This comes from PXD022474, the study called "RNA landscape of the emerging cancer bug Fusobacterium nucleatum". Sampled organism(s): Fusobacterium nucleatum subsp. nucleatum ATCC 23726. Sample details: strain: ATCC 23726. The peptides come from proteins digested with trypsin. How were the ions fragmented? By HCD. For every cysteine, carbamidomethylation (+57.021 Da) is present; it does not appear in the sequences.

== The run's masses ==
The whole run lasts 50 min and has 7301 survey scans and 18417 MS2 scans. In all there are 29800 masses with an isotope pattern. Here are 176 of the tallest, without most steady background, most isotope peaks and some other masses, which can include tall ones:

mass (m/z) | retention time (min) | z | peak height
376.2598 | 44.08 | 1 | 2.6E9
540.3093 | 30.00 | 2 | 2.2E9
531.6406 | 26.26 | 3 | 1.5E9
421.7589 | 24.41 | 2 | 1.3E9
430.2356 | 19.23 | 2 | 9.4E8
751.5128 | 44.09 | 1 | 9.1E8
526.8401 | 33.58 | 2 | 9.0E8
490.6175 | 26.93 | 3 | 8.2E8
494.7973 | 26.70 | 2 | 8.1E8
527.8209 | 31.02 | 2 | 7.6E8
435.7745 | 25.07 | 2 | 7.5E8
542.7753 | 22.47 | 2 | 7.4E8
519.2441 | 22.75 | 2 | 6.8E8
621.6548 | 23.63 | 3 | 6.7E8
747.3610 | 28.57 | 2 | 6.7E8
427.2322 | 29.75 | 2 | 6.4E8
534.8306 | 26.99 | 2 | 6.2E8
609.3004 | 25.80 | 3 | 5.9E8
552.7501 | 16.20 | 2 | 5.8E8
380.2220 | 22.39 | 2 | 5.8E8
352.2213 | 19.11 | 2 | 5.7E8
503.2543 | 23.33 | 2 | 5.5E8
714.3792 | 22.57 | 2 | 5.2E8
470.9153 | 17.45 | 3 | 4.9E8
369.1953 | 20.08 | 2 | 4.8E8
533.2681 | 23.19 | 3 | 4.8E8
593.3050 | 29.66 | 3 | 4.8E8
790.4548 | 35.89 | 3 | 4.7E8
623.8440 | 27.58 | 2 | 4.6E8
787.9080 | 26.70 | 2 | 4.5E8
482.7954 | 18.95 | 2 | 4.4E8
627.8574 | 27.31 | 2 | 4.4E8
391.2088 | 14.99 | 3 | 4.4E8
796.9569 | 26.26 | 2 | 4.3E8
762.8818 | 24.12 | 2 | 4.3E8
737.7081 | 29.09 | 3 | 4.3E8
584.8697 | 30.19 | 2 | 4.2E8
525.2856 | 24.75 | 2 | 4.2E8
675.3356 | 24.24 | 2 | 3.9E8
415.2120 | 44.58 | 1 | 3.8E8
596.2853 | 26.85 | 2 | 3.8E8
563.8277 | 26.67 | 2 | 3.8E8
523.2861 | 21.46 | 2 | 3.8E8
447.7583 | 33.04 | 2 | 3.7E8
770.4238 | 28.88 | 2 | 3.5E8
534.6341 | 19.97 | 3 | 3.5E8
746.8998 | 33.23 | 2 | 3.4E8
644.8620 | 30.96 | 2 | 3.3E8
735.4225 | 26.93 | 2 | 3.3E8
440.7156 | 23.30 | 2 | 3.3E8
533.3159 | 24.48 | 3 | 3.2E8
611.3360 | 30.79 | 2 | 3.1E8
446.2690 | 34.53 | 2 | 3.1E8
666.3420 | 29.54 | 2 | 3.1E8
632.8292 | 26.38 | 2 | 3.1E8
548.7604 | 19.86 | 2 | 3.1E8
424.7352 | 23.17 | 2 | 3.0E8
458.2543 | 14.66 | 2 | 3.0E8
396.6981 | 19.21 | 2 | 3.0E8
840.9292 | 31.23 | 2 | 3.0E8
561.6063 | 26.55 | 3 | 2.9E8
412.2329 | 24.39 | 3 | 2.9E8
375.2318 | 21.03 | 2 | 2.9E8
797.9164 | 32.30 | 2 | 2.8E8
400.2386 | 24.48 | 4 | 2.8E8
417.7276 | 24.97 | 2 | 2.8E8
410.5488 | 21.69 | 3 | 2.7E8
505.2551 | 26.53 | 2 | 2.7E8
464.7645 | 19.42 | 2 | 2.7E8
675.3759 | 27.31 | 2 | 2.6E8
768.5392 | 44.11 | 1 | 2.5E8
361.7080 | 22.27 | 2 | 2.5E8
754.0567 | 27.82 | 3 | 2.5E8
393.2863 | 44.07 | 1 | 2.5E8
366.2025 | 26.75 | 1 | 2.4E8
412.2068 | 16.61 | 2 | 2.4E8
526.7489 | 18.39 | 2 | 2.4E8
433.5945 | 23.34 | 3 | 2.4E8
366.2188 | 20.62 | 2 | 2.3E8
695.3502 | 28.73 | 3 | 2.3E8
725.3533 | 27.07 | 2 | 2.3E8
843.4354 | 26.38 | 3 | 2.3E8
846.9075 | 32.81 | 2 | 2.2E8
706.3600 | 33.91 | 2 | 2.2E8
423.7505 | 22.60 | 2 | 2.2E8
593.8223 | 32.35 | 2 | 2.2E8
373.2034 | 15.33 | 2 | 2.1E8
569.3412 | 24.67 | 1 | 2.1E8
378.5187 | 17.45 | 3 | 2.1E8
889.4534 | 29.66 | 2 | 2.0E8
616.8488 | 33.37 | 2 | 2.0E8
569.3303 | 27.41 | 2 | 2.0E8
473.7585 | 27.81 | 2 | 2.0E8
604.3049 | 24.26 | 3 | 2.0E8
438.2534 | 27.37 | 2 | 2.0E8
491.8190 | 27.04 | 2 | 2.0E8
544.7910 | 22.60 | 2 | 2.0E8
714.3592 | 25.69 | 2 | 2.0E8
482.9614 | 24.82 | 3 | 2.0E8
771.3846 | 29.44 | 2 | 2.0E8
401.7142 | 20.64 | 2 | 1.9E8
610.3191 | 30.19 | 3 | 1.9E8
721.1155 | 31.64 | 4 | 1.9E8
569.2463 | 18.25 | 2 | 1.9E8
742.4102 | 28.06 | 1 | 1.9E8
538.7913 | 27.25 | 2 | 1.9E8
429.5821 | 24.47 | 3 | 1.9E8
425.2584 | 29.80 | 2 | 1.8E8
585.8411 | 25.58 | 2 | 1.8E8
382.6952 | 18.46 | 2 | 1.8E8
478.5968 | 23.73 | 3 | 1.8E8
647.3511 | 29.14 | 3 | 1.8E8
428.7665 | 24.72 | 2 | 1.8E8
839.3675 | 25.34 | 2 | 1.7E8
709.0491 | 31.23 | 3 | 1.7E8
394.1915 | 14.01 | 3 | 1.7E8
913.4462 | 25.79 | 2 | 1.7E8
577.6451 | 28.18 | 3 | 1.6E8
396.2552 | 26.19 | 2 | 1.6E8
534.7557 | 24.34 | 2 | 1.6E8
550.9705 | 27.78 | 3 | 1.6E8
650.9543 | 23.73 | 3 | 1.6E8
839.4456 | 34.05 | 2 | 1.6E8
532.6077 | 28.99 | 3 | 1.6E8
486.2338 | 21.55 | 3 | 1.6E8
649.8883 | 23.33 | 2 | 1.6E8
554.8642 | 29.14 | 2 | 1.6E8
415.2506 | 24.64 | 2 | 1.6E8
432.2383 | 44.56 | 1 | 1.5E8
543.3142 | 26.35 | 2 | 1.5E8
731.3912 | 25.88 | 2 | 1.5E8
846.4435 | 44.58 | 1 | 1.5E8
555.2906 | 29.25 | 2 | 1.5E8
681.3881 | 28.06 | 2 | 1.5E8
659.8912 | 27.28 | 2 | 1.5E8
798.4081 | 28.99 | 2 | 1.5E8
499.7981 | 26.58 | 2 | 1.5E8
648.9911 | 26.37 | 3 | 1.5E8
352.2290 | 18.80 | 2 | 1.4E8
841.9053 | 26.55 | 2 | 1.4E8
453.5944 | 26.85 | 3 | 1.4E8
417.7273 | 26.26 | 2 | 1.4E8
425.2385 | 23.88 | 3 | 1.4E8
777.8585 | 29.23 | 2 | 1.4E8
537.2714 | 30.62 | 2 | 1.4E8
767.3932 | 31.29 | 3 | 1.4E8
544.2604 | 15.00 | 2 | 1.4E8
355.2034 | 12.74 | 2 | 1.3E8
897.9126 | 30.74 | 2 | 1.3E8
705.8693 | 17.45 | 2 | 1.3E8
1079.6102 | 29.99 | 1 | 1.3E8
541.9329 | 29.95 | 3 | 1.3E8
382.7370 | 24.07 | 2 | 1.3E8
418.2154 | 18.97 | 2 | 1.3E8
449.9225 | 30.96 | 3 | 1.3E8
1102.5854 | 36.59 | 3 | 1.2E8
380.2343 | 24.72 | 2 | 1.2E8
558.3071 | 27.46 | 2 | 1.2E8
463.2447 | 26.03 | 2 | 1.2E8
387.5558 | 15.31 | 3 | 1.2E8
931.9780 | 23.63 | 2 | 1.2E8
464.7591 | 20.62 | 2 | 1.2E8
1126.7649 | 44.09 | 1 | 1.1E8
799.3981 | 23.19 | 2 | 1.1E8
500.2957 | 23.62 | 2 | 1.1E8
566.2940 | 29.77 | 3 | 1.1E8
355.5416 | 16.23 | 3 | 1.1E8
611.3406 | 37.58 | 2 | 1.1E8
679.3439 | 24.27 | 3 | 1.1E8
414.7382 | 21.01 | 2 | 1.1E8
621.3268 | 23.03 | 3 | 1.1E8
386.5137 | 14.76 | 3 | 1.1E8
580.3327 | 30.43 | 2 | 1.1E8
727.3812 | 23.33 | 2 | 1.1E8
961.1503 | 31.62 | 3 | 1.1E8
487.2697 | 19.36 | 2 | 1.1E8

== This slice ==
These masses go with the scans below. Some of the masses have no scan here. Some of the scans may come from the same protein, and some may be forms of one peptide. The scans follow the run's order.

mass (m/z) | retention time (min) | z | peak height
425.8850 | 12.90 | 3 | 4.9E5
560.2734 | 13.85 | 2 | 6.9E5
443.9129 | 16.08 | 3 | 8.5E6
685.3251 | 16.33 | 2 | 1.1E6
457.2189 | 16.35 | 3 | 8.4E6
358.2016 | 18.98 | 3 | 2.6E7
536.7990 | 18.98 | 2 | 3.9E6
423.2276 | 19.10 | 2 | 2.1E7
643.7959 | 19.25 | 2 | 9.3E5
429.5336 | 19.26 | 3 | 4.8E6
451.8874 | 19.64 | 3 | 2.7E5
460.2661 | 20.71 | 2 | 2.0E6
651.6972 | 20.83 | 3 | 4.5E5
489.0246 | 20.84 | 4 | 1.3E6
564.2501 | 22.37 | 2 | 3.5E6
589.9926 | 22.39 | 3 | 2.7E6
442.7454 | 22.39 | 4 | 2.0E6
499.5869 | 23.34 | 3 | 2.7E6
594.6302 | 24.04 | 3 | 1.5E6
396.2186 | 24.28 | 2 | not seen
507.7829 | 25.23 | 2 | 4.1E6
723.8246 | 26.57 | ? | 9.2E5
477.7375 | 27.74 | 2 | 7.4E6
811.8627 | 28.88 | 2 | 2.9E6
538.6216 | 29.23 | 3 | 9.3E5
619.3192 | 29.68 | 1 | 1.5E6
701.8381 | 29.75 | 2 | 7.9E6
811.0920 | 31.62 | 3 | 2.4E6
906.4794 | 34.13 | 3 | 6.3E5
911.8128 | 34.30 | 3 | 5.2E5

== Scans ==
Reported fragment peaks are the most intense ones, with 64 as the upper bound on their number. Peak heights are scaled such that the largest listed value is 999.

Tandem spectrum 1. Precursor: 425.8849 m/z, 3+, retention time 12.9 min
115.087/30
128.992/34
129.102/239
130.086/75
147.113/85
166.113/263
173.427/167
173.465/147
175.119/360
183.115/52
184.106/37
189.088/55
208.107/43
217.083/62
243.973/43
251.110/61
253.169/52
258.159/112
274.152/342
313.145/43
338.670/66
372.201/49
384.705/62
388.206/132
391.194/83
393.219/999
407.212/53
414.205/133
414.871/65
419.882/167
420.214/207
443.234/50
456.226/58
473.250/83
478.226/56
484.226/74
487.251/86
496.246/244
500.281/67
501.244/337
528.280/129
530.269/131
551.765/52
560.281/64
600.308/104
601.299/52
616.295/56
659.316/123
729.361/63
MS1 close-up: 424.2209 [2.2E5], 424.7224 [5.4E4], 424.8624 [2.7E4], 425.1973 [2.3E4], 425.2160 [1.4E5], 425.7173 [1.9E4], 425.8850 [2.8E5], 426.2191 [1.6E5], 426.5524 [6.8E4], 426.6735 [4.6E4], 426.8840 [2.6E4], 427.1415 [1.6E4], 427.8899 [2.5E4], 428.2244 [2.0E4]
Assigned peaks: 175.119 is y1; 274.152 is y4 2+; 501.244 is b4; 166.113 is y2 2+; 496.246 is y8 2+; 420.214 is precursor-NH3 3+; 419.882 is precursor-H2O 3+; 388.206 is y6 2+; 530.269 is y4-NH3; 659.316 is y5-NH3; 600.308 is b5; 473.250 is a4; 338.670 is y5 2+; 729.361 is b6; 217.083 is internal-SE; 189.088 is internal-SE-CO; 443.234 is y3-NH3; 372.201 is b3
ID: QRSEVESERR, very high, 99%
Protein: Peptide chain release factor 1 (prfA, Q8R5W0)

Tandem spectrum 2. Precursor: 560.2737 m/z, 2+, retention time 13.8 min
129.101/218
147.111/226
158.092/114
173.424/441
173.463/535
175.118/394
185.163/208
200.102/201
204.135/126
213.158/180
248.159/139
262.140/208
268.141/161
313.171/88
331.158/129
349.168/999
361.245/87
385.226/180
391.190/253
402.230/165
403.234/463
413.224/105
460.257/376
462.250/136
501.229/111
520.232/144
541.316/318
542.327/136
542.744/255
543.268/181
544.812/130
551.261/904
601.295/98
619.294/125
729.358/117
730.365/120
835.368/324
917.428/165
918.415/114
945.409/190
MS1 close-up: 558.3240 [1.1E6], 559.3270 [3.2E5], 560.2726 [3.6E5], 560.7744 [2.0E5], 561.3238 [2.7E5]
Assigned peaks: 551.261 is precursor-H2O 2+; 175.118 is y1; 835.368 is y7; 391.190 is y3; 945.409 is b8; 917.428 is a8; 268.141 is b2-NH3; 520.232 is y4; 619.294 is y5; 729.358 is b6; 158.092 is y1-NH3; 501.229 is b4; 601.295 is y5-H2O
ID: QRSEVESER, very high, 99%
Protein: Peptide chain release factor 1 (prfA, Q8R5W0)

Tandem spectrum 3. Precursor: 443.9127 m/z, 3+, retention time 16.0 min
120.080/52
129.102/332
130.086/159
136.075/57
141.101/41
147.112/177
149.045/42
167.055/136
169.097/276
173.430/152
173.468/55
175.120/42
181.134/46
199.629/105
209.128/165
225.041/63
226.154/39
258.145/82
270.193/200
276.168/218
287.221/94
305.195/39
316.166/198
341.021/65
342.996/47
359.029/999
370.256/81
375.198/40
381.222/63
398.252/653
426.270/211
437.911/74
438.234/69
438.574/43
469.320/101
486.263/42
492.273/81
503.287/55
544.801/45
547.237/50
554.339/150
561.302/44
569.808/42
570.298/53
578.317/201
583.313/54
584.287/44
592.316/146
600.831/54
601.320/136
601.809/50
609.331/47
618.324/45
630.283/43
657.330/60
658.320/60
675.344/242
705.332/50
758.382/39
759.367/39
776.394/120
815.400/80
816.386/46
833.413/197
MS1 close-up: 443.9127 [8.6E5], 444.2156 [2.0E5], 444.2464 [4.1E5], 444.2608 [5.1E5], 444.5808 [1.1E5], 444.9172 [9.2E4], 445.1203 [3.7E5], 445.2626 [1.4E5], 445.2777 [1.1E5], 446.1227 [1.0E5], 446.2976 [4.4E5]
Assigned peaks: 398.252 is b3; 129.102 is y1-H2O; 675.344 is y6; 578.317 is y11-H2O 2+; 270.193 is b2; 833.413 is y8; 147.112 is y1; 130.086 is y1-NH3; 554.339 is b5; 592.316 is b11 2+; 776.394 is y7; 199.629 is b3 2+; 258.145 is y2-H2O; 370.256 is a3; 492.273 is b9 2+; 815.400 is y8-H2O; 437.911 is precursor-H2O 3+; 438.234 is precursor-NH3 3+; 381.222 is b3-NH3; 658.320 is y6-NH3; 657.330 is y6-H2O; 503.287 is y4; 583.313 is b11-H2O 2+; 816.386 is y8-NH3; 618.324 is y5; 486.263 is y4-NH3; 759.367 is y7-NH3; 758.382 is y7-H2O
ID: RLQVGTGDRAEK, very high, 99%
Protein: Peptide chain release factor 1 (prfA, Q8R5W0)

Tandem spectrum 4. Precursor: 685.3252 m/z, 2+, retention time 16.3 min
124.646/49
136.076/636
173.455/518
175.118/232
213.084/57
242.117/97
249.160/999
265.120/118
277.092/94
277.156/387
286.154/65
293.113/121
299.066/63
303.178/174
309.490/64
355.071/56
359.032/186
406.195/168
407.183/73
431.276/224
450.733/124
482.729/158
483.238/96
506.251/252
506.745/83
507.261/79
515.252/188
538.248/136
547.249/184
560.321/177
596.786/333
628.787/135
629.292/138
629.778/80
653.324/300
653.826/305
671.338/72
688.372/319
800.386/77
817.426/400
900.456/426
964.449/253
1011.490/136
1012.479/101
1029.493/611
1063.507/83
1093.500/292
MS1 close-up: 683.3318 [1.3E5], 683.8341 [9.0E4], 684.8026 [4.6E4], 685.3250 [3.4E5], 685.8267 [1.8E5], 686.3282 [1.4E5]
Assigned peaks: 249.160 is a2; 136.076 is immonium Y; 1029.493 is y8-CH4SO; 900.456 is y7-CH4SO; 817.426 is y6; 277.156 is b2; 596.786 is y9-CH4SO 2+; 688.372 is y5; 653.826 is precursor-CH4SO 2+ 13C; 653.324 is precursor-CH4SO 2+; 1093.500 is y8; 964.449 is y7; 175.118 is y1; 431.276 is y3; 515.252 is y8-CH4SO 2+; 547.249 is y8 2+; 560.321 is y4; 303.178 is y2; 406.195 is b3; 482.729 is y7 2+; 629.292 is y9 2+ 13C; 538.248 is y8-H2O 2+; 628.787 is y9 2+; 450.733 is y7-CH4SO 2+; 293.113 is internal-YE; 265.120 is internal-YE-CO; 800.386 is y6-NH3; 671.338 is y5-NH3; 286.154 is y2-NH3
ID: LYEM[+15.9949]EQEKQR, very high, 99%
Protein: Peptide chain release factor 1 (prfA, Q8R5W0)

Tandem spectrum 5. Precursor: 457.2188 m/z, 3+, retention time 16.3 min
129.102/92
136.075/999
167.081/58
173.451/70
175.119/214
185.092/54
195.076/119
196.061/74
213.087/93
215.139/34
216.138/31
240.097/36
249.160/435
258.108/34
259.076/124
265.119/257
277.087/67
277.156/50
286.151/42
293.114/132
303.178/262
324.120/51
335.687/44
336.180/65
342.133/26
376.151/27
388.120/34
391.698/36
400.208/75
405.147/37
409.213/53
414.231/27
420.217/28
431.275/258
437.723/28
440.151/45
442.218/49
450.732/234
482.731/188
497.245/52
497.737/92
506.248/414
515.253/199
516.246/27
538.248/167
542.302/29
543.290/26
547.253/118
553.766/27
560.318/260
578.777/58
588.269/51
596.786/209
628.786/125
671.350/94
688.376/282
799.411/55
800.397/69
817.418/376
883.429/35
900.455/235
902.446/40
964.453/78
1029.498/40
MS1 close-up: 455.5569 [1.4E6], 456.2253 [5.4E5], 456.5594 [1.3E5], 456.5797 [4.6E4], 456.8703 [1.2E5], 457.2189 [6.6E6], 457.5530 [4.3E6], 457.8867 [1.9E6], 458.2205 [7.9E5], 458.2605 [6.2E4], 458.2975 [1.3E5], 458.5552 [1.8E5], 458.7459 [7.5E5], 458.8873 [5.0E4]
The same neutral mass as scan 4, at another charge and at about the same time. The peaks in common include scan 4's y3, y4, y5, y6, y7, y7 2+, y8 2+ and y9 2+.
Assigned peaks: 136.075 is immonium Y; 249.160 is a2; 817.418 is y6; 688.376 is y5; 303.178 is y2; 560.318 is y4; 431.275 is y3; 265.119 is internal-YE-CO; 900.455 is y7-CH4SO; 450.732 is y7-CH4SO 2+; 175.119 is y1; 596.786 is y9-CH4SO 2+; 515.253 is y8-CH4SO 2+; 482.731 is y7 2+; 538.248 is y8-H2O 2+; 293.114 is internal-YE; 628.786 is y9 2+; 259.076 is internal-EM[+15.9949]-H2O; 547.253 is y8 2+; 671.350 is y5-NH3; 964.453 is y7; 400.208 is y6-H2O 2+; 800.397 is y6-NH3; 277.087 is internal-EM[+15.9949]; 336.180 is y5-NH3 2+; 799.411 is y6-H2O; 409.213 is y6 2+; 277.156 is b2; 440.151 is internal-YEM[+15.9949]; 335.687 is y5-H2O 2+; 286.151 is y2-NH3; 1029.498 is y8-CH4SO; 405.147 is internal-M[+15.9949]EQ; 240.097 is internal-EQ-H2O; 258.108 is internal-EQ; 216.138 is y3 2+; 542.302 is y4-H2O; 543.290 is y4-NH3
ID: LYEM[+15.9949]EQEKQR, very high, 99%
Protein: Peptide chain release factor 1 (prfA, Q8R5W0)

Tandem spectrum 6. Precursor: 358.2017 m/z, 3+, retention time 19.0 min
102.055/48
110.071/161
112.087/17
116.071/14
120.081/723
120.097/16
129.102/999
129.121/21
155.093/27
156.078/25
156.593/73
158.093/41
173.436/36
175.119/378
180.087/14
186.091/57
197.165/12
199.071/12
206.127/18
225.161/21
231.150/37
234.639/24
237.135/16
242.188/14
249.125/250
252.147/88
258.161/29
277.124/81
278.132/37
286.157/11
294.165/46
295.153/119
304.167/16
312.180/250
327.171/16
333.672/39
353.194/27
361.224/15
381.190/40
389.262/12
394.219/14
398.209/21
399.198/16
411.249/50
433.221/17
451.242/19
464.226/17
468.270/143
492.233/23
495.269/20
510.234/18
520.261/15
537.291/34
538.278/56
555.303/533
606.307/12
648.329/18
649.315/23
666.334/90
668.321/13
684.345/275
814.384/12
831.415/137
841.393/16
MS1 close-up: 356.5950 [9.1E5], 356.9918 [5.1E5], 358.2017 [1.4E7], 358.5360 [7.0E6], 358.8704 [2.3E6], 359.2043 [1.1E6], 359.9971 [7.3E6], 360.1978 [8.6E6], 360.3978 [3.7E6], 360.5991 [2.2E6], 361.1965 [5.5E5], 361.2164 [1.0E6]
Assigned peaks: 120.081 is immonium F; 555.303 is y5; 175.119 is y1; 684.345 is y6; 312.180 is y2; 110.071 is immonium H; 468.270 is y4; 831.415 is y7; 295.153 is y2-NH3; 666.334 is y6-H2O; 156.593 is y2 2+; 538.278 is y5-NH3; 411.249 is y3; 102.055 is immonium E; 294.165 is b5-H2O 2+; 158.093 is y1-NH3; 381.190 is internal-SGVH; 333.672 is y6-H2O 2+; 537.291 is y5-H2O; 234.639 is y4 2+; 225.161 is b2-NH3; 451.242 is y4-NH3; 206.127 is y3 2+; 112.087 is immonium R-NH3; 237.135 is internal-VH; 242.188 is b2; 394.219 is y3-NH3; 814.384 is y7-NH3
ID: LKFESGVHR, very high, 98%
Protein: Peptide chain release factor 1 (prfA, Q8R5W0)

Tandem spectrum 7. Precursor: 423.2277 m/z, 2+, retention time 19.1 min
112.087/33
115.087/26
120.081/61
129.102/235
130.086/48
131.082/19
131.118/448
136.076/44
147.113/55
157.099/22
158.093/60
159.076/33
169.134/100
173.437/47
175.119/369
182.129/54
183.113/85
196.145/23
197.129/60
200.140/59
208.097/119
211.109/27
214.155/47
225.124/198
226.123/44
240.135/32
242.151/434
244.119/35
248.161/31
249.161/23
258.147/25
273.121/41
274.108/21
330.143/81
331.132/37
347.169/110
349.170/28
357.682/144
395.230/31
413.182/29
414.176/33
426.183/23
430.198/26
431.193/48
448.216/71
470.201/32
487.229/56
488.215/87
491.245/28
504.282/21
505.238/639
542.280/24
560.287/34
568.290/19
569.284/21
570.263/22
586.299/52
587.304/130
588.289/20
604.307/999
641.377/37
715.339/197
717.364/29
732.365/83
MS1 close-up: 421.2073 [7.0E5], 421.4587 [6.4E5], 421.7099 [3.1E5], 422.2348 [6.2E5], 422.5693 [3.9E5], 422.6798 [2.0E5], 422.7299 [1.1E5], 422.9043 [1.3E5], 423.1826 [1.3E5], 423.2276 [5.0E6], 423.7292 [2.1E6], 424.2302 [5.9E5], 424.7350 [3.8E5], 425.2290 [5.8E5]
Assigned peaks: 604.307 is y6; 505.238 is y5; 242.151 is b2; 175.119 is y1; 129.102 is internal-VG-CO; 225.124 is b2-NH3; 715.339 is y7-NH3; 357.682 is y7-H2O 2+; 347.169 is y3; 488.215 is y5-NH3; 732.365 is y7; 330.143 is y3-NH3; 448.216 is y4; 158.093 is y1-NH3; 487.229 is y5-H2O; 586.299 is y6-H2O; 431.193 is y4-NH3; 214.155 is a2; 273.121 is y2-NH3; 244.119 is y5-H2O 2+; 112.087 is immonium R-NH3; 159.076 is internal-GT; 240.135 is internal-VGT-H2O; 258.147 is internal-VGT; 157.099 is internal-VG; 131.082 is internal-GT-CO
ID: LQVGTGDR, very high, 99%
Protein: Peptide chain release factor 1 (prfA, Q8R5W0)

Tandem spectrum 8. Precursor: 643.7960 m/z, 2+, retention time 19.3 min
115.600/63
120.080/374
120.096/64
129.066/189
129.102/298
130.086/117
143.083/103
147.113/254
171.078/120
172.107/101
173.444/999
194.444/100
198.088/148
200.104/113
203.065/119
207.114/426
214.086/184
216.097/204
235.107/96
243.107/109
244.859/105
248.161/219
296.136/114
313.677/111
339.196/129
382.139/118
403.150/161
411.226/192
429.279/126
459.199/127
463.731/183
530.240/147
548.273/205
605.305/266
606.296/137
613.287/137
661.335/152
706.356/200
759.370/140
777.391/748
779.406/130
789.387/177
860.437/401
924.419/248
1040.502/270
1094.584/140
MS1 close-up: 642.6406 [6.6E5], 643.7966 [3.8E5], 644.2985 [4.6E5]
Assigned peaks: 777.391 is y7; 120.080 is immonium F; 129.102 is y1-H2O; 605.305 is y5; 147.113 is y1; 924.419 is y8; 248.161 is y2; 548.273 is y4; 216.097 is b3; 706.356 is y6; 411.226 is y3; 129.066 is b2; 198.088 is b3-H2O; 759.370 is y7-H2O; 459.199 is internal-TGHY; 130.086 is y1-NH3; 296.136 is internal-TGH
ID: GASFM[+15.9949]ATGHYTK, very high, 99%
Protein: a variant or close relative of tRNA-specific 2-thiouridylase MnmA 1 (mnmA1, Q8R5X3)

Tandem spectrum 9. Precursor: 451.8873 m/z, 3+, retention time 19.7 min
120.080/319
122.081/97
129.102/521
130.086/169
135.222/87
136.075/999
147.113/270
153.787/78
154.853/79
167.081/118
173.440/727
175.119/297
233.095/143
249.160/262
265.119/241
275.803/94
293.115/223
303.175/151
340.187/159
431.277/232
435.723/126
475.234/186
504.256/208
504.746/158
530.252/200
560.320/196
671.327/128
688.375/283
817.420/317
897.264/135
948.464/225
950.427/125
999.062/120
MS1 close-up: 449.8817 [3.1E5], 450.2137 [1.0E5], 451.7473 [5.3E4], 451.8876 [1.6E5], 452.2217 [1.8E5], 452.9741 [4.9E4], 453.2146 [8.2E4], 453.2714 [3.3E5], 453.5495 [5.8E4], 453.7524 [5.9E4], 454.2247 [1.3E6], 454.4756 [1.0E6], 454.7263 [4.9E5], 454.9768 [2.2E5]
Relative to scan 5, this peptide measures about 15.99 Da lighter. Recurring here: that scan's y1, y2, y3, y4, y5 and y6. Shifted by that mass: scan 5's y7 to 948.464.
Assigned peaks: 136.075 is immonium Y; 817.420 is y6; 175.119 is y1; 688.375 is y5; 249.160 is a2; 265.119 is internal-YE-CO; 431.277 is y3; 948.464 is y7; 293.115 is internal-YE; 530.252 is y8-H2O 2+; 560.320 is y4; 303.175 is y2
ID: LYEMEQEKQR, very high, 99%
Protein: Peptide chain release factor 1 (prfA, Q8R5W0)

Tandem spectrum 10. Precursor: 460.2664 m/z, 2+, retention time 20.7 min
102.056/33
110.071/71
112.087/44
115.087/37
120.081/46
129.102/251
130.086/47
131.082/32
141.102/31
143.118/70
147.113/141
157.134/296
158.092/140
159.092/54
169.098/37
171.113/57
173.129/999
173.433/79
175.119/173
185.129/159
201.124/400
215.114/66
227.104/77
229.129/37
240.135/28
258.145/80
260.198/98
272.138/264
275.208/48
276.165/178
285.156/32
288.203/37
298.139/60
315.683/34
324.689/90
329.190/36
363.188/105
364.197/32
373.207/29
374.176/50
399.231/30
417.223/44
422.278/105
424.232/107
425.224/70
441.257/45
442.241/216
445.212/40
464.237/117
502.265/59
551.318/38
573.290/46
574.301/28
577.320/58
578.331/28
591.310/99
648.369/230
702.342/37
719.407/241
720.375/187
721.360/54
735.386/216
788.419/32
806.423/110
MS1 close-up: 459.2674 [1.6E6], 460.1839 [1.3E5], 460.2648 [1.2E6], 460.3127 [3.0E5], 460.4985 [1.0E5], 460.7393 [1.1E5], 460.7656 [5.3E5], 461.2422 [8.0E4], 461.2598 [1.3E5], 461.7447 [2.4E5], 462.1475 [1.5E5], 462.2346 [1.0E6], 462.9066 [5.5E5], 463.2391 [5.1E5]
Assigned peaks: 173.129 is a2; 201.124 is b2; 129.102 is y1-H2O; 719.407 is y6; 648.369 is y5; 276.165 is y4 2+; 147.113 is y1; 422.278 is y3; 324.689 is y5 2+; 298.139 is internal-APE; 502.265 is internal-PEFK; 275.208 is y2; 130.086 is y1-NH3; 120.081 is immonium F; 551.318 is y4; 315.683 is y5-H2O 2+; 102.056 is immonium E
ID: SIAPEFKK, high, 90%
Protein: tRNA-specific 2-thiouridylase MnmA 1 (mnmA1, Q8R5X3)

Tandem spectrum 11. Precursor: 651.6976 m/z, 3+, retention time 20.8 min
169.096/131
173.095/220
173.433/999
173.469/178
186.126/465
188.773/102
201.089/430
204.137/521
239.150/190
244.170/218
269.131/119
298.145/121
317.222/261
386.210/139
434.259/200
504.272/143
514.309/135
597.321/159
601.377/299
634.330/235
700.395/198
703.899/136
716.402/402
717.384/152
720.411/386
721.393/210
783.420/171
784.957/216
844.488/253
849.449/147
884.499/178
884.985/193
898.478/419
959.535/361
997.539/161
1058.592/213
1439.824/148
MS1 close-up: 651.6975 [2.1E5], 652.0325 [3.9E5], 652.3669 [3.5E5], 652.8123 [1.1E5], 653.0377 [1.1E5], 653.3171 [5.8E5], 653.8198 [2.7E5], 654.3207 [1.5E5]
Assigned peaks: 204.137 is y2; 186.126 is b2; 716.402 is y7; 720.411 is y14 2+; 959.535 is y9; 601.377 is y6; 317.222 is y3; 844.488 is y8; 1058.592 is y10; 239.150 is b3-H2O; 884.499 is y17 2+; 1439.824 is y14; 386.210 is b4; 514.309 is b5; 169.096 is b2-NH3
ID: GKAEKPGNIVDKN[+0.9840]GNILGK, high, 90%
Protein: tRNA-specific 2-thiouridylase MnmA 1 (mnmA1, Q8R5X3)

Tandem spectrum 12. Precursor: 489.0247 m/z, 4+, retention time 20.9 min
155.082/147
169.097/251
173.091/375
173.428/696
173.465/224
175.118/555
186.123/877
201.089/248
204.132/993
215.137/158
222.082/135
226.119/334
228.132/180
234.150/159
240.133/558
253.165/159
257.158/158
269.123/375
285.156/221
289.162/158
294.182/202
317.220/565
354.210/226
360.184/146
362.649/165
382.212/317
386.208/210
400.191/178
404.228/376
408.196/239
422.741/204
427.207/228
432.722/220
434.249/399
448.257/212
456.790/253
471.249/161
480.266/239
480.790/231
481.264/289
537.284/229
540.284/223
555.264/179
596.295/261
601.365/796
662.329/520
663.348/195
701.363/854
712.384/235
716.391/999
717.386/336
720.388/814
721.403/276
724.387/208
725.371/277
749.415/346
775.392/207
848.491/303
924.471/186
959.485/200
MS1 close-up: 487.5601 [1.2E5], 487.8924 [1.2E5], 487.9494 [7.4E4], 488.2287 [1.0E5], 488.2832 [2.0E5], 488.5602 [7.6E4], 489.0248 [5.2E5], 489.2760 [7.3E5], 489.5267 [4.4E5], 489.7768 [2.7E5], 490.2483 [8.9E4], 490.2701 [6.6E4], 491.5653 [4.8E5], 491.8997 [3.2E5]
Same neutral mass as scan 11, at another charge and at about the same time. Shared peaks include scan 11's b2, b4, y2, y3, y6 and y7.
Assigned peaks: 716.391 is y7; 204.132 is y2; 186.123 is b2; 720.388 is y14 2+; 601.365 is y6; 317.220 is y3; 240.133 is b3-NH3; 269.123 is internal-PGN; 169.097 is b2-NH3; 480.266 is y9 2+; 285.156 is internal-GNI; 448.257 is b9 2+; 386.208 is b4; 422.741 is y8 2+; 663.348 is y13-NH3 2+; 471.249 is y9-H2O 2+; 257.158 is b3
ID: GKAEKPGNIVDKN[+0.9840]GNILGK, very high, 98%
Protein: tRNA-specific 2-thiouridylase MnmA 1 (mnmA1, Q8R5X3)

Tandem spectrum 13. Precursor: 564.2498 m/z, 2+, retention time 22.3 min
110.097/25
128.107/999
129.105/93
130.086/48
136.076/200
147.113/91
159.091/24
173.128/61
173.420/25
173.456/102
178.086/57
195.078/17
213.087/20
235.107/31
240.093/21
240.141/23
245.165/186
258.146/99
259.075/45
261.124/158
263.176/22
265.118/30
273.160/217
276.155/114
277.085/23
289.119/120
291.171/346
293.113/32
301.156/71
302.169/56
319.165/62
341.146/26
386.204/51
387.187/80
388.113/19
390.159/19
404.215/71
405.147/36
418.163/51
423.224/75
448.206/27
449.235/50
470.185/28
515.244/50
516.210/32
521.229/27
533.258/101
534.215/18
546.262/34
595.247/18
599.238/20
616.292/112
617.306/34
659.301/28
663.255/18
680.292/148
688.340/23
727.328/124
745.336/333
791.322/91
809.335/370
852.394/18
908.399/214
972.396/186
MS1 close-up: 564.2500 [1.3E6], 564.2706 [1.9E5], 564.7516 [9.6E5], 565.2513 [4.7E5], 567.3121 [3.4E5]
Assigned peaks: 128.107 is a1; 809.335 is y6; 291.171 is a2; 745.336 is y6-CH4SO; 908.399 is y7-CH4SO; 136.076 is immonium Y; 972.396 is y7; 680.292 is y5; 276.155 is y2; 616.292 is y5-CH4SO; 533.258 is y4; 258.146 is y2-H2O; 791.322 is y6-H2O; 147.113 is y1; 387.187 is y3-NH3; 301.156 is b2-H2O; 404.215 is y3; 319.165 is b2; 386.204 is y3-H2O; 515.244 is y4-H2O; 130.086 is y1-NH3; 259.075 is internal-EM[+15.9949]-H2O; 293.113 is internal-YE; 265.118 is internal-YE-CO; 448.206 is b3; 277.085 is internal-EM[+15.9949]; 595.247 is b4
ID: [+42.0106]-LYEM[+15.9949]EQEK, high, 85%
Protein: Peptide chain release factor 1 (prfA, Q8R5W0)

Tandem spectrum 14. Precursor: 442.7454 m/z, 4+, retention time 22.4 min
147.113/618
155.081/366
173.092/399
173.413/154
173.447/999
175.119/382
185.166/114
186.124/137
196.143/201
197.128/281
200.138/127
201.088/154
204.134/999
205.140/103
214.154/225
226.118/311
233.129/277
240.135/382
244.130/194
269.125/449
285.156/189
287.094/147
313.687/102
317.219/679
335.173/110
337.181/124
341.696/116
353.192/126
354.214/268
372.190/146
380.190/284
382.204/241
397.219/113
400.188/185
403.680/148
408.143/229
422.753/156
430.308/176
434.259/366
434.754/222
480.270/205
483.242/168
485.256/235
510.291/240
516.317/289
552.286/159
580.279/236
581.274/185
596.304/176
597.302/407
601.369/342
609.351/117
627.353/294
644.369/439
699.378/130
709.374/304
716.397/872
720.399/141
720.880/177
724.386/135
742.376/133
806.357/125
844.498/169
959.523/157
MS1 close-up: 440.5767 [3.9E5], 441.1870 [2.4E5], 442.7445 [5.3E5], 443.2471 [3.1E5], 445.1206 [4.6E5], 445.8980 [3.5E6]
Against scan 12, the neutral mass is about 185.12 Da lighter. Shared peaks include scan 12's y2, y3, y6, y7, y9 2+ and y14 2+. Moved by the same mass: that scan's b4 to 201.088 (b2 here).
Assigned peaks: 204.134 is y2; 716.397 is y7; 317.219 is y3; 147.113 is y1; 269.125 is internal-PGN; 597.302 is b6; 173.092 is a2; 601.369 is y6; 233.129 is b5-H2O 2+; 580.279 is b6-NH3; 480.270 is y9 2+; 285.156 is internal-GNI; 430.308 is y4; 596.304 is internal-PGNIVD; 844.498 is y8; 959.523 is y9; 422.753 is y8 2+; 201.088 is b2; 720.399 is y14 2+; 186.124 is y2-H2O; 699.378 is y7-NH3; 397.219 is internal-KPGN
ID: AEKPGNIVDKN[+0.9840]GNILGK, high, 95%
Protein: tRNA-specific 2-thiouridylase MnmA 1 (mnmA1, Q8R5X3)

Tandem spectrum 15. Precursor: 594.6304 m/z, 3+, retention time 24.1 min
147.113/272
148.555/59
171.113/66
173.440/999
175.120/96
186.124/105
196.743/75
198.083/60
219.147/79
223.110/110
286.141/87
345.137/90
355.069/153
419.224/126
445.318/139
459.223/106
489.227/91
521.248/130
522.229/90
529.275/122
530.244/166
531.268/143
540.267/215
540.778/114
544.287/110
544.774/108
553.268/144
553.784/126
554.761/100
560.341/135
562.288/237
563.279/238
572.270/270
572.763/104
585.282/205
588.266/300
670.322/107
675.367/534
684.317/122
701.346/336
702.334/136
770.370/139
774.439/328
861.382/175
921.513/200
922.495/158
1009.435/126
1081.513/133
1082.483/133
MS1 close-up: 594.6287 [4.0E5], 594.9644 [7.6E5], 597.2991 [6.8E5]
Assigned peaks: 675.367 is y6; 701.346 is b6; 774.439 is y7; 588.266 is b5; 147.113 is y1; 921.513 is y8; 861.382 is b7; 445.318 is y4; 560.341 is y5; 684.317 is b6-NH3; 459.223 is b4
ID: KDSQEICFVDDGKLK, very high, 99%
Protein: tRNA-specific 2-thiouridylase MnmA 1 (mnmA1, Q8R5X3)

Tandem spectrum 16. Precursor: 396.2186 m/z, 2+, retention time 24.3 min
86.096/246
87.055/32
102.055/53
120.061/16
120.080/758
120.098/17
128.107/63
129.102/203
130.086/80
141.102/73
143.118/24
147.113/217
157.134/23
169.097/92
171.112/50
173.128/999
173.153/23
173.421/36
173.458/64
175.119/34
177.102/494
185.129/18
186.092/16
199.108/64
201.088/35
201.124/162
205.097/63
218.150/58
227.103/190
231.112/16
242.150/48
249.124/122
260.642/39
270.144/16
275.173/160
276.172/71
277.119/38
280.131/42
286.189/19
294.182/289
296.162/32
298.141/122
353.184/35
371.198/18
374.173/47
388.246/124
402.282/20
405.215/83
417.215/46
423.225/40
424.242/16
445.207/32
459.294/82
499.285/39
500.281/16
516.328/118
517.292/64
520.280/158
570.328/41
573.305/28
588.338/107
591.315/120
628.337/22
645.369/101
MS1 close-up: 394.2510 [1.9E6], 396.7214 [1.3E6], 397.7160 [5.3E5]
Relative to scan 10, the neutral mass is about 128.10 Da lighter. Recurring here: that scan's b2 and y1. Shifted by that mass, divided by the ion's charge: scan 10's y3 to 294.182 (y2 here), y4 to 423.225 (y3 here), y5 to 520.280 (y4 here), y5 2+ to 260.642 (y4 2+ here), y6 to 591.315 (y5 here).
Assigned peaks: 173.128 is a2; 120.080 is immonium F; 294.182 is y2; 86.096 is immonium L/I; 147.113 is y1; 129.102 is y1-H2O; 227.103 is internal-PE; 201.124 is b2; 520.280 is y4; 298.141 is internal-APE; 249.124 is internal-EF-CO; 591.315 is y5; 169.097 is internal-AP; 405.215 is y3-H2O; 130.086 is y1-NH3; 141.102 is internal-AP-CO; 276.172 is y2-H2O; 199.108 is internal-PE-CO; 102.055 is immonium E; 374.173 is internal-PEF; 280.131 is internal-APE-H2O; 423.225 is y3; 260.642 is y4 2+; 277.119 is internal-EF; 296.162 is y5 2+; 445.207 is internal-APEF; 573.305 is y5-H2O; 157.134 is internal-IA-CO; 185.129 is internal-IA
ID: SIAPEFK, moderate, 80%
Protein: tRNA-specific 2-thiouridylase MnmA 1 (mnmA1, Q8R5X3), if the peptide is right

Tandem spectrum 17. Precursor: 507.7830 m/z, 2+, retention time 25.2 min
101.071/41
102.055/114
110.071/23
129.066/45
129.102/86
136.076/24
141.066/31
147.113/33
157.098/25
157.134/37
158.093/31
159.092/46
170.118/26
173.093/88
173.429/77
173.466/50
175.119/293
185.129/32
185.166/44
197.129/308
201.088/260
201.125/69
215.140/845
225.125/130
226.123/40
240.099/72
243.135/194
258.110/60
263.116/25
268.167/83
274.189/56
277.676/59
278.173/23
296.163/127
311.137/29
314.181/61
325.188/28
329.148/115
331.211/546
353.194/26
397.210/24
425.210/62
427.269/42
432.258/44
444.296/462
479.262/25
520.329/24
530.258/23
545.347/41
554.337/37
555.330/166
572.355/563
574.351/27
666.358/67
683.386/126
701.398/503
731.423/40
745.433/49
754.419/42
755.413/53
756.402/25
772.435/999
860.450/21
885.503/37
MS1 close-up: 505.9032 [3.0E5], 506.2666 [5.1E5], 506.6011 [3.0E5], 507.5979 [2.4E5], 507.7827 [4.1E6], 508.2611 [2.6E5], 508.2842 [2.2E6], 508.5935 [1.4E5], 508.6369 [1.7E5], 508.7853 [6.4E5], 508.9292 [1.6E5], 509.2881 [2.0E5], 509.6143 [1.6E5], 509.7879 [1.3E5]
Assigned peaks: 772.435 is y7; 215.140 is a2; 572.355 is y5; 331.211 is y3; 701.398 is y6; 444.296 is y4; 175.119 is y1; 201.088 is internal-AE; 243.135 is b2; 555.330 is y5-NH3; 225.125 is b2-H2O; 296.163 is b3-H2O; 683.386 is y6-H2O; 329.148 is internal-AEQ; 102.055 is a1; 173.093 is internal-AE-CO; 129.102 is internal-GV-CO; 240.099 is internal-EQ-H2O; 314.181 is y3-NH3; 258.110 is internal-EQ; 274.189 is y2; 755.413 is y7-NH3; 427.269 is y4-NH3; 754.419 is y7-H2O; 101.071 is immonium Q; 157.134 is internal-LA-CO; 185.129 is internal-LA; 158.093 is y1-NH3; 311.137 is internal-AEQ-H2O; 157.098 is internal-GV
ID: ELAEQLGVR, very high, 99%
Protein: tRNA-specific 2-thiouridylase MnmA 1 (mnmA1, Q8R5X3)

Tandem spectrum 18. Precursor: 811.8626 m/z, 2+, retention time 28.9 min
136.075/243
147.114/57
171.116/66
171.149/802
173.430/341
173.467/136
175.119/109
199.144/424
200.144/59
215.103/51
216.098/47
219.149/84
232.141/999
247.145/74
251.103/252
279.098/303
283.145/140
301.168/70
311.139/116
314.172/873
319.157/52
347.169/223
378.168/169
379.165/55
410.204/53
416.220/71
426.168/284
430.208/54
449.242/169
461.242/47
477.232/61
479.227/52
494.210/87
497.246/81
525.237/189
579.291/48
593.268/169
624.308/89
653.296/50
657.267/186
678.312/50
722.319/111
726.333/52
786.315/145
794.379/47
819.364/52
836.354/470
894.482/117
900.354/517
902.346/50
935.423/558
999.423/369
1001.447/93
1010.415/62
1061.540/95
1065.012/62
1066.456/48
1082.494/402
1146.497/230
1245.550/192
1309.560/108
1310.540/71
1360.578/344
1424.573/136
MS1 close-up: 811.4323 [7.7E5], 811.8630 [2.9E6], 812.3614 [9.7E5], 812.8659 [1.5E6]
Assigned peaks: 232.141 is y2; 314.172 is b3; 171.149 is a2; 935.423 is y8-CH4SO; 900.354 is y7; 836.354 is y7-CH4SO; 199.144 is b2; 1082.494 is y9-CH4SO; 999.423 is y8; 1360.578 is y11-CH4SO; 279.098 is internal-DY; 426.168 is internal-DYF; 251.103 is internal-DY-CO; 136.075 is immonium Y; 1146.497 is y9; 347.169 is y3; 1245.550 is y10-CH4SO; 525.237 is internal-VDYF; 657.267 is y5; 449.242 is a4; 593.268 is y5-CH4SO; 378.168 is internal-VDY; 786.315 is y6; 283.145 is internal-YF-CO; 1424.573 is y11; 311.139 is internal-YF; 175.119 is y1; 1309.560 is y10; 624.308 is b5; 494.210 is y4; 219.149 is internal-FV-CO; 247.145 is internal-FV; 477.232 is b4; 430.208 is y4-CH4SO; 215.103 is internal-VD
ID: VVDYFVNEYM[+15.9949]N[+0.9840]GR, very high, 99%
Protein: tRNA-specific 2-thiouridylase MnmA 1 (mnmA1, Q8R5X3)

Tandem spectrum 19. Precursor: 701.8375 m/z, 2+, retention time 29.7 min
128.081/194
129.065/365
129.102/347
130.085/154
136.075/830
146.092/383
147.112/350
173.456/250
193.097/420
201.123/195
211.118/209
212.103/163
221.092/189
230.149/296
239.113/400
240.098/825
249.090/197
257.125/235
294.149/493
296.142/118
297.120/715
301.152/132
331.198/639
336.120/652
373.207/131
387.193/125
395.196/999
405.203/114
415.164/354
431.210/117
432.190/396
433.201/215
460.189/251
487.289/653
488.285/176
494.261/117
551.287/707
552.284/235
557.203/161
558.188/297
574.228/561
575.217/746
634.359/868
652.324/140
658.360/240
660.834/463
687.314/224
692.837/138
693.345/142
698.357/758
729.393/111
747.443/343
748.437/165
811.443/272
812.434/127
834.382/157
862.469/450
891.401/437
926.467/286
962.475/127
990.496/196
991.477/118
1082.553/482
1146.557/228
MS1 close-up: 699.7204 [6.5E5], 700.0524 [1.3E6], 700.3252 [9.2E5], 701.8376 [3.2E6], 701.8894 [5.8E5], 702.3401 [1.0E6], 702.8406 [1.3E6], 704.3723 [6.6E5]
Assigned peaks: 395.196 is y3; 634.359 is y6-CH4SO; 136.075 is immonium Y; 240.098 is b2-NH3; 698.357 is y6; 575.217 is b5-NH3; 297.120 is b3-NH3; 551.287 is y5; 487.289 is y5-CH4SO; 336.120 is internal-GYD; 331.198 is y3-CH4SO; 574.228 is b5-H2O; 294.149 is y2; 1082.553 is y10-CH4SO; 862.469 is y8-CH4SO; 891.401 is b8-H2O; 193.097 is internal-GY-CO; 239.113 is b2-H2O; 147.112 is y1; 129.102 is y1-H2O; 747.443 is y7-CH4SO; 230.149 is y2-CH4SO; 926.467 is y8; 811.443 is y7; 460.189 is b4-NH3; 257.125 is b2; 1146.557 is y10; 687.314 is b6-H2O; 249.090 is internal-TM[+15.9949]; 201.123 is internal-VT; 221.092 is internal-GY; 834.382 is b7-H2O; 130.085 is y1-NH3; 693.345 is precursor-H2O 2+ 13C; 692.837 is precursor-H2O 2+; 494.261 is y4
ID: QQGYDIFGVTM[+15.9949]K, very high, 99%
Protein: tRNA-specific 2-thiouridylase MnmA 1 (mnmA1, Q8R5X3)

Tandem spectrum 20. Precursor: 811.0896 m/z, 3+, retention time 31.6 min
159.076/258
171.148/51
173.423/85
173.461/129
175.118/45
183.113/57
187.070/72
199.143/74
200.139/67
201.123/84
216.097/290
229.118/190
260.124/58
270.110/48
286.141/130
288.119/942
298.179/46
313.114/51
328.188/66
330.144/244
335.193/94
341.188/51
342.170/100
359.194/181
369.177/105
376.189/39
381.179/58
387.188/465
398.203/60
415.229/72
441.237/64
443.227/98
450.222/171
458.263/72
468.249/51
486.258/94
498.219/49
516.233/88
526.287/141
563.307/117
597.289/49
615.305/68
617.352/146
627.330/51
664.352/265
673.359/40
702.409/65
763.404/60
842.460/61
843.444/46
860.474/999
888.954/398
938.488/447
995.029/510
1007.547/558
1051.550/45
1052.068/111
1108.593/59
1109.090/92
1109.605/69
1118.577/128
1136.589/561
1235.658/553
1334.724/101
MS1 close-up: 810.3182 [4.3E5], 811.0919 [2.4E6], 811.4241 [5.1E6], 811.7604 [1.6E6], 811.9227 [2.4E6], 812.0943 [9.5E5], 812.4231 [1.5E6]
Assigned peaks: 995.029 is y17 2+; 938.488 is y16 2+; 888.954 is y15 2+; 216.097 is b2; 330.144 is b3; 617.352 is y10 2+; 443.227 is b4; 1109.090 is y19 2+ 13C; 415.229 is a4; 702.409 is y6; 1108.593 is y19 2+; 313.114 is b3-NH3; 1051.550 is y18 2+; 175.118 is y1; 376.189 is internal-DLF
ID: TNNIIVGQNEDLFRDELIATR, high, 90%
Protein: tRNA-specific 2-thiouridylase MnmA 1 (mnmA1, Q8R5X3)
Likely co-fragmented peptide: TGEVVEFPVTLDTSK (2+, m/z 811.42): 159.076 is b2; 288.119 is b3; 335.193 is y3; 387.188 is b4; 450.222 is y4; 486.258 is b5; 563.307 is y5; 615.305 is b6; 664.352 is y6; 860.474 is y8; 1007.547 is y9; 1136.589 is y10; 1235.658 is y11; 1334.724 is y12

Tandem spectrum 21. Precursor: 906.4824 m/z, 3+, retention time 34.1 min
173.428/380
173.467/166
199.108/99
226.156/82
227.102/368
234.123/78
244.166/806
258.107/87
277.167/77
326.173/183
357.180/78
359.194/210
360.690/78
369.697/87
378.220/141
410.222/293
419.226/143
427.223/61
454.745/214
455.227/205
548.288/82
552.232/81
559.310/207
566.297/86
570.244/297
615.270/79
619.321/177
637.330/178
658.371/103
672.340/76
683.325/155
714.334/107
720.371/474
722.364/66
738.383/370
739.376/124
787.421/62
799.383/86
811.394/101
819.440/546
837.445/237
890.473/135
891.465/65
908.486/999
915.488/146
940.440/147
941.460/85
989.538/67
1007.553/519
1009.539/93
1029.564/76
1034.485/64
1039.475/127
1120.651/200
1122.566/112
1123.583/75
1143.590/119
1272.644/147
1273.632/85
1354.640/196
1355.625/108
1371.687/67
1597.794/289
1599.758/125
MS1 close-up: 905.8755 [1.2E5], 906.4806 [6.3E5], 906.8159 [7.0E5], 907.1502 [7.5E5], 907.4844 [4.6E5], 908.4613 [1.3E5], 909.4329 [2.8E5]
Assigned peaks: 908.486 is b9; 244.166 is y2; 819.440 is b8-H2O; 1007.553 is b10; 720.371 is b7-H2O; 738.383 is b7; 227.102 is internal-PE; 570.244 is internal-PEVED; 410.222 is b8-H2O 2+; 1597.794 is y14; 837.445 is b8; 454.745 is b9 2+; 359.194 is y3; 559.310 is y5; 1120.651 is b11; 326.173 is internal-PEV; 637.330 is b6; 619.321 is b6-H2O; 683.325 is internal-PEVEDI; 1272.644 is y11; 915.488 is y8; 419.226 is b8 2+; 378.220 is b3; 890.473 is b9-H2O; 1143.590 is y10; 658.371 is y6; 199.108 is internal-PE-CO; 369.697 is b7 2+; 258.107 is internal-QE; 566.297 is b5; 548.288 is b5-H2O; 226.156 is y2-H2O; 357.180 is internal-DIQ; 360.690 is b7-H2O 2+; 277.167 is b2; 1371.687 is y12; 989.538 is b10-H2O; 787.421 is y7
ID: [+26.0157]-IHTSTATVAVLPEVEDIQEVTVDPK, high, 90%
Protein: Peptide chain release factor 1 (prfA, Q8R5W0)

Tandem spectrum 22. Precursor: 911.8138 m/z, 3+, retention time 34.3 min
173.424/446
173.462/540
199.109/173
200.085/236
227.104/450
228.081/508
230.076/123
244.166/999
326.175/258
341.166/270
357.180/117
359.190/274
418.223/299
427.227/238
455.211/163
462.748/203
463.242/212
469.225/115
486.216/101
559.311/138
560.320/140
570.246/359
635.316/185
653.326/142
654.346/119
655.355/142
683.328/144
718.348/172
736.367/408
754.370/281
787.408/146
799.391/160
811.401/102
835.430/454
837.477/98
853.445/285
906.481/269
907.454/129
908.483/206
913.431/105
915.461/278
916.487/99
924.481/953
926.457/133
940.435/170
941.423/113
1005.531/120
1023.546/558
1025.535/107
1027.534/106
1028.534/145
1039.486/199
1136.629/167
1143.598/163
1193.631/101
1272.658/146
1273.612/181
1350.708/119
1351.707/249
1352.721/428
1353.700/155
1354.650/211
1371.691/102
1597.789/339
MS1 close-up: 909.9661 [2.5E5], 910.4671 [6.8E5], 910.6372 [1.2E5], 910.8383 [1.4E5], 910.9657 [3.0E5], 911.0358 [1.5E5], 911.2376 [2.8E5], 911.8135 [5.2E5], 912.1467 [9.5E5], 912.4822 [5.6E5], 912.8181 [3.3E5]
Relative to scan 21, this peptide measures about 15.99 Da heavier. The peaks in common include that scan's y2, y3, y5, y7, y10, y12 and y14. Moved by the same mass, divided by the ion's charge: scan 21's b6 to 653.326, b7 to 754.370, b8 to 853.445, b8 2+ to 427.227, b9 to 924.481.
Assigned peaks: 244.166 is y2; 924.481 is b9; 1023.546 is b10; 835.430 is b8-H2O; 227.104 is internal-PE; 736.367 is b7-H2O; 1597.789 is y14; 418.223 is b8-H2O 2+; 853.445 is b8; 754.370 is b7; 915.461 is y8; 359.190 is y3; 906.481 is b9-H2O; 427.227 is b8 2+; 1354.650 is y12-NH3; 462.748 is b9 2+; 635.316 is b6-H2O; 199.109 is internal-PE-CO; 1136.629 is b11; 1143.598 is y10; 455.211 is internal-PEVE; 799.391 is y14 2+; 1353.700 is y12-H2O; 787.408 is y7; 683.328 is internal-PEVEDI; 653.326 is b6; 559.311 is y5; 1005.531 is b10-H2O; 1371.691 is y12; 486.216 is internal-EDIQ
ID: [+42.0106]-IHTSTATVAVLPEVEDIQEVTVDPK, high, 85%
Protein: Peptide chain release factor 1 (prfA, Q8R5W0)

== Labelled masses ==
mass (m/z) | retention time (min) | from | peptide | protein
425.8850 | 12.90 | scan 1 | QRSEVESERR | prfA
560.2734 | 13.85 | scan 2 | QRSEVESER | prfA
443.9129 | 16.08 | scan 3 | RLQVGTGDRAEK | prfA
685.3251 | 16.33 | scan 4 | LYEM[+15.9949]EQEKQR | prfA
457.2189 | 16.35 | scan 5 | LYEM[+15.9949]EQEKQR | prfA
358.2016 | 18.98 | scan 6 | LKFESGVHR | prfA
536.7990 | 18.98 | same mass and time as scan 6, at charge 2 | LKFESGVHR | prfA
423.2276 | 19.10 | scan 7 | LQVGTGDR | prfA
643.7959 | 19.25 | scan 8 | GASFM[+15.9949]ATGHYTK | a variant or close relative of mnmA1
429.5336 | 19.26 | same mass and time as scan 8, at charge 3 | GASFM[+15.9949]ATGHYTK | a variant or close relative of mnmA1
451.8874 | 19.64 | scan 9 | LYEMEQEKQR | prfA
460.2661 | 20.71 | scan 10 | SIAPEFKK | mnmA1
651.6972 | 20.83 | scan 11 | GKAEKPGNIVDKN[+0.9840]GNILGK | mnmA1
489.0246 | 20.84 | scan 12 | GKAEKPGNIVDKN[+0.9840]GNILGK | mnmA1
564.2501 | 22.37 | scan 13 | [+42.0106]-LYEM[+15.9949]EQEK | prfA
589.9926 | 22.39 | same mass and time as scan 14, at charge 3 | AEKPGNIVDKN[+0.9840]GNILGK | mnmA1
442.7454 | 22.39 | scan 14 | AEKPGNIVDKN[+0.9840]GNILGK | mnmA1
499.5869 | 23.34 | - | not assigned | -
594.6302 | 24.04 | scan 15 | KDSQEICFVDDGKLK | mnmA1
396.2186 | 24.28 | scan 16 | SIAPEFK (uncertain) | mnmA1, if the peptide is right
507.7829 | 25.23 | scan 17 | ELAEQLGVR | mnmA1
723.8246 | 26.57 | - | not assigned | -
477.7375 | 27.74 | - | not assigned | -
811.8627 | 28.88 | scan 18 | VVDYFVNEYM[+15.9949]N[+0.9840]GR | mnmA1
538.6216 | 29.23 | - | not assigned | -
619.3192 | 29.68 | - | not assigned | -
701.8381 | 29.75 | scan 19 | QQGYDIFGVTM[+15.9949]K | mnmA1
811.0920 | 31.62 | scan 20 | TNNIIVGQNEDLFRDELIATR | mnmA1
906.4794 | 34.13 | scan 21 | [+26.0157]-IHTSTATVAVLPEVEDIQEVTVDPK | prfA
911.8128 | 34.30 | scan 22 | [+42.0106]-IHTSTATVAVLPEVEDIQEVTVDPK | prfA

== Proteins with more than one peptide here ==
- Scans 1, 2, 3, 4, 5, 6, 7, 9, 13, 21 and 22: 8 peptides of Peptide chain release factor 1 (prfA, Q8R5W0). These scans cover residues 182-190, 203-227 and 285-313 of its 365 residues.
- Scans 8, 10, 11, 12, 14, 15, 17, 18, 19 and 20: 9 peptides of tRNA-specific 2-thiouridylase MnmA 1 (mnmA1, Q8R5X3) or of its close relatives. Scan 16 may belong here too.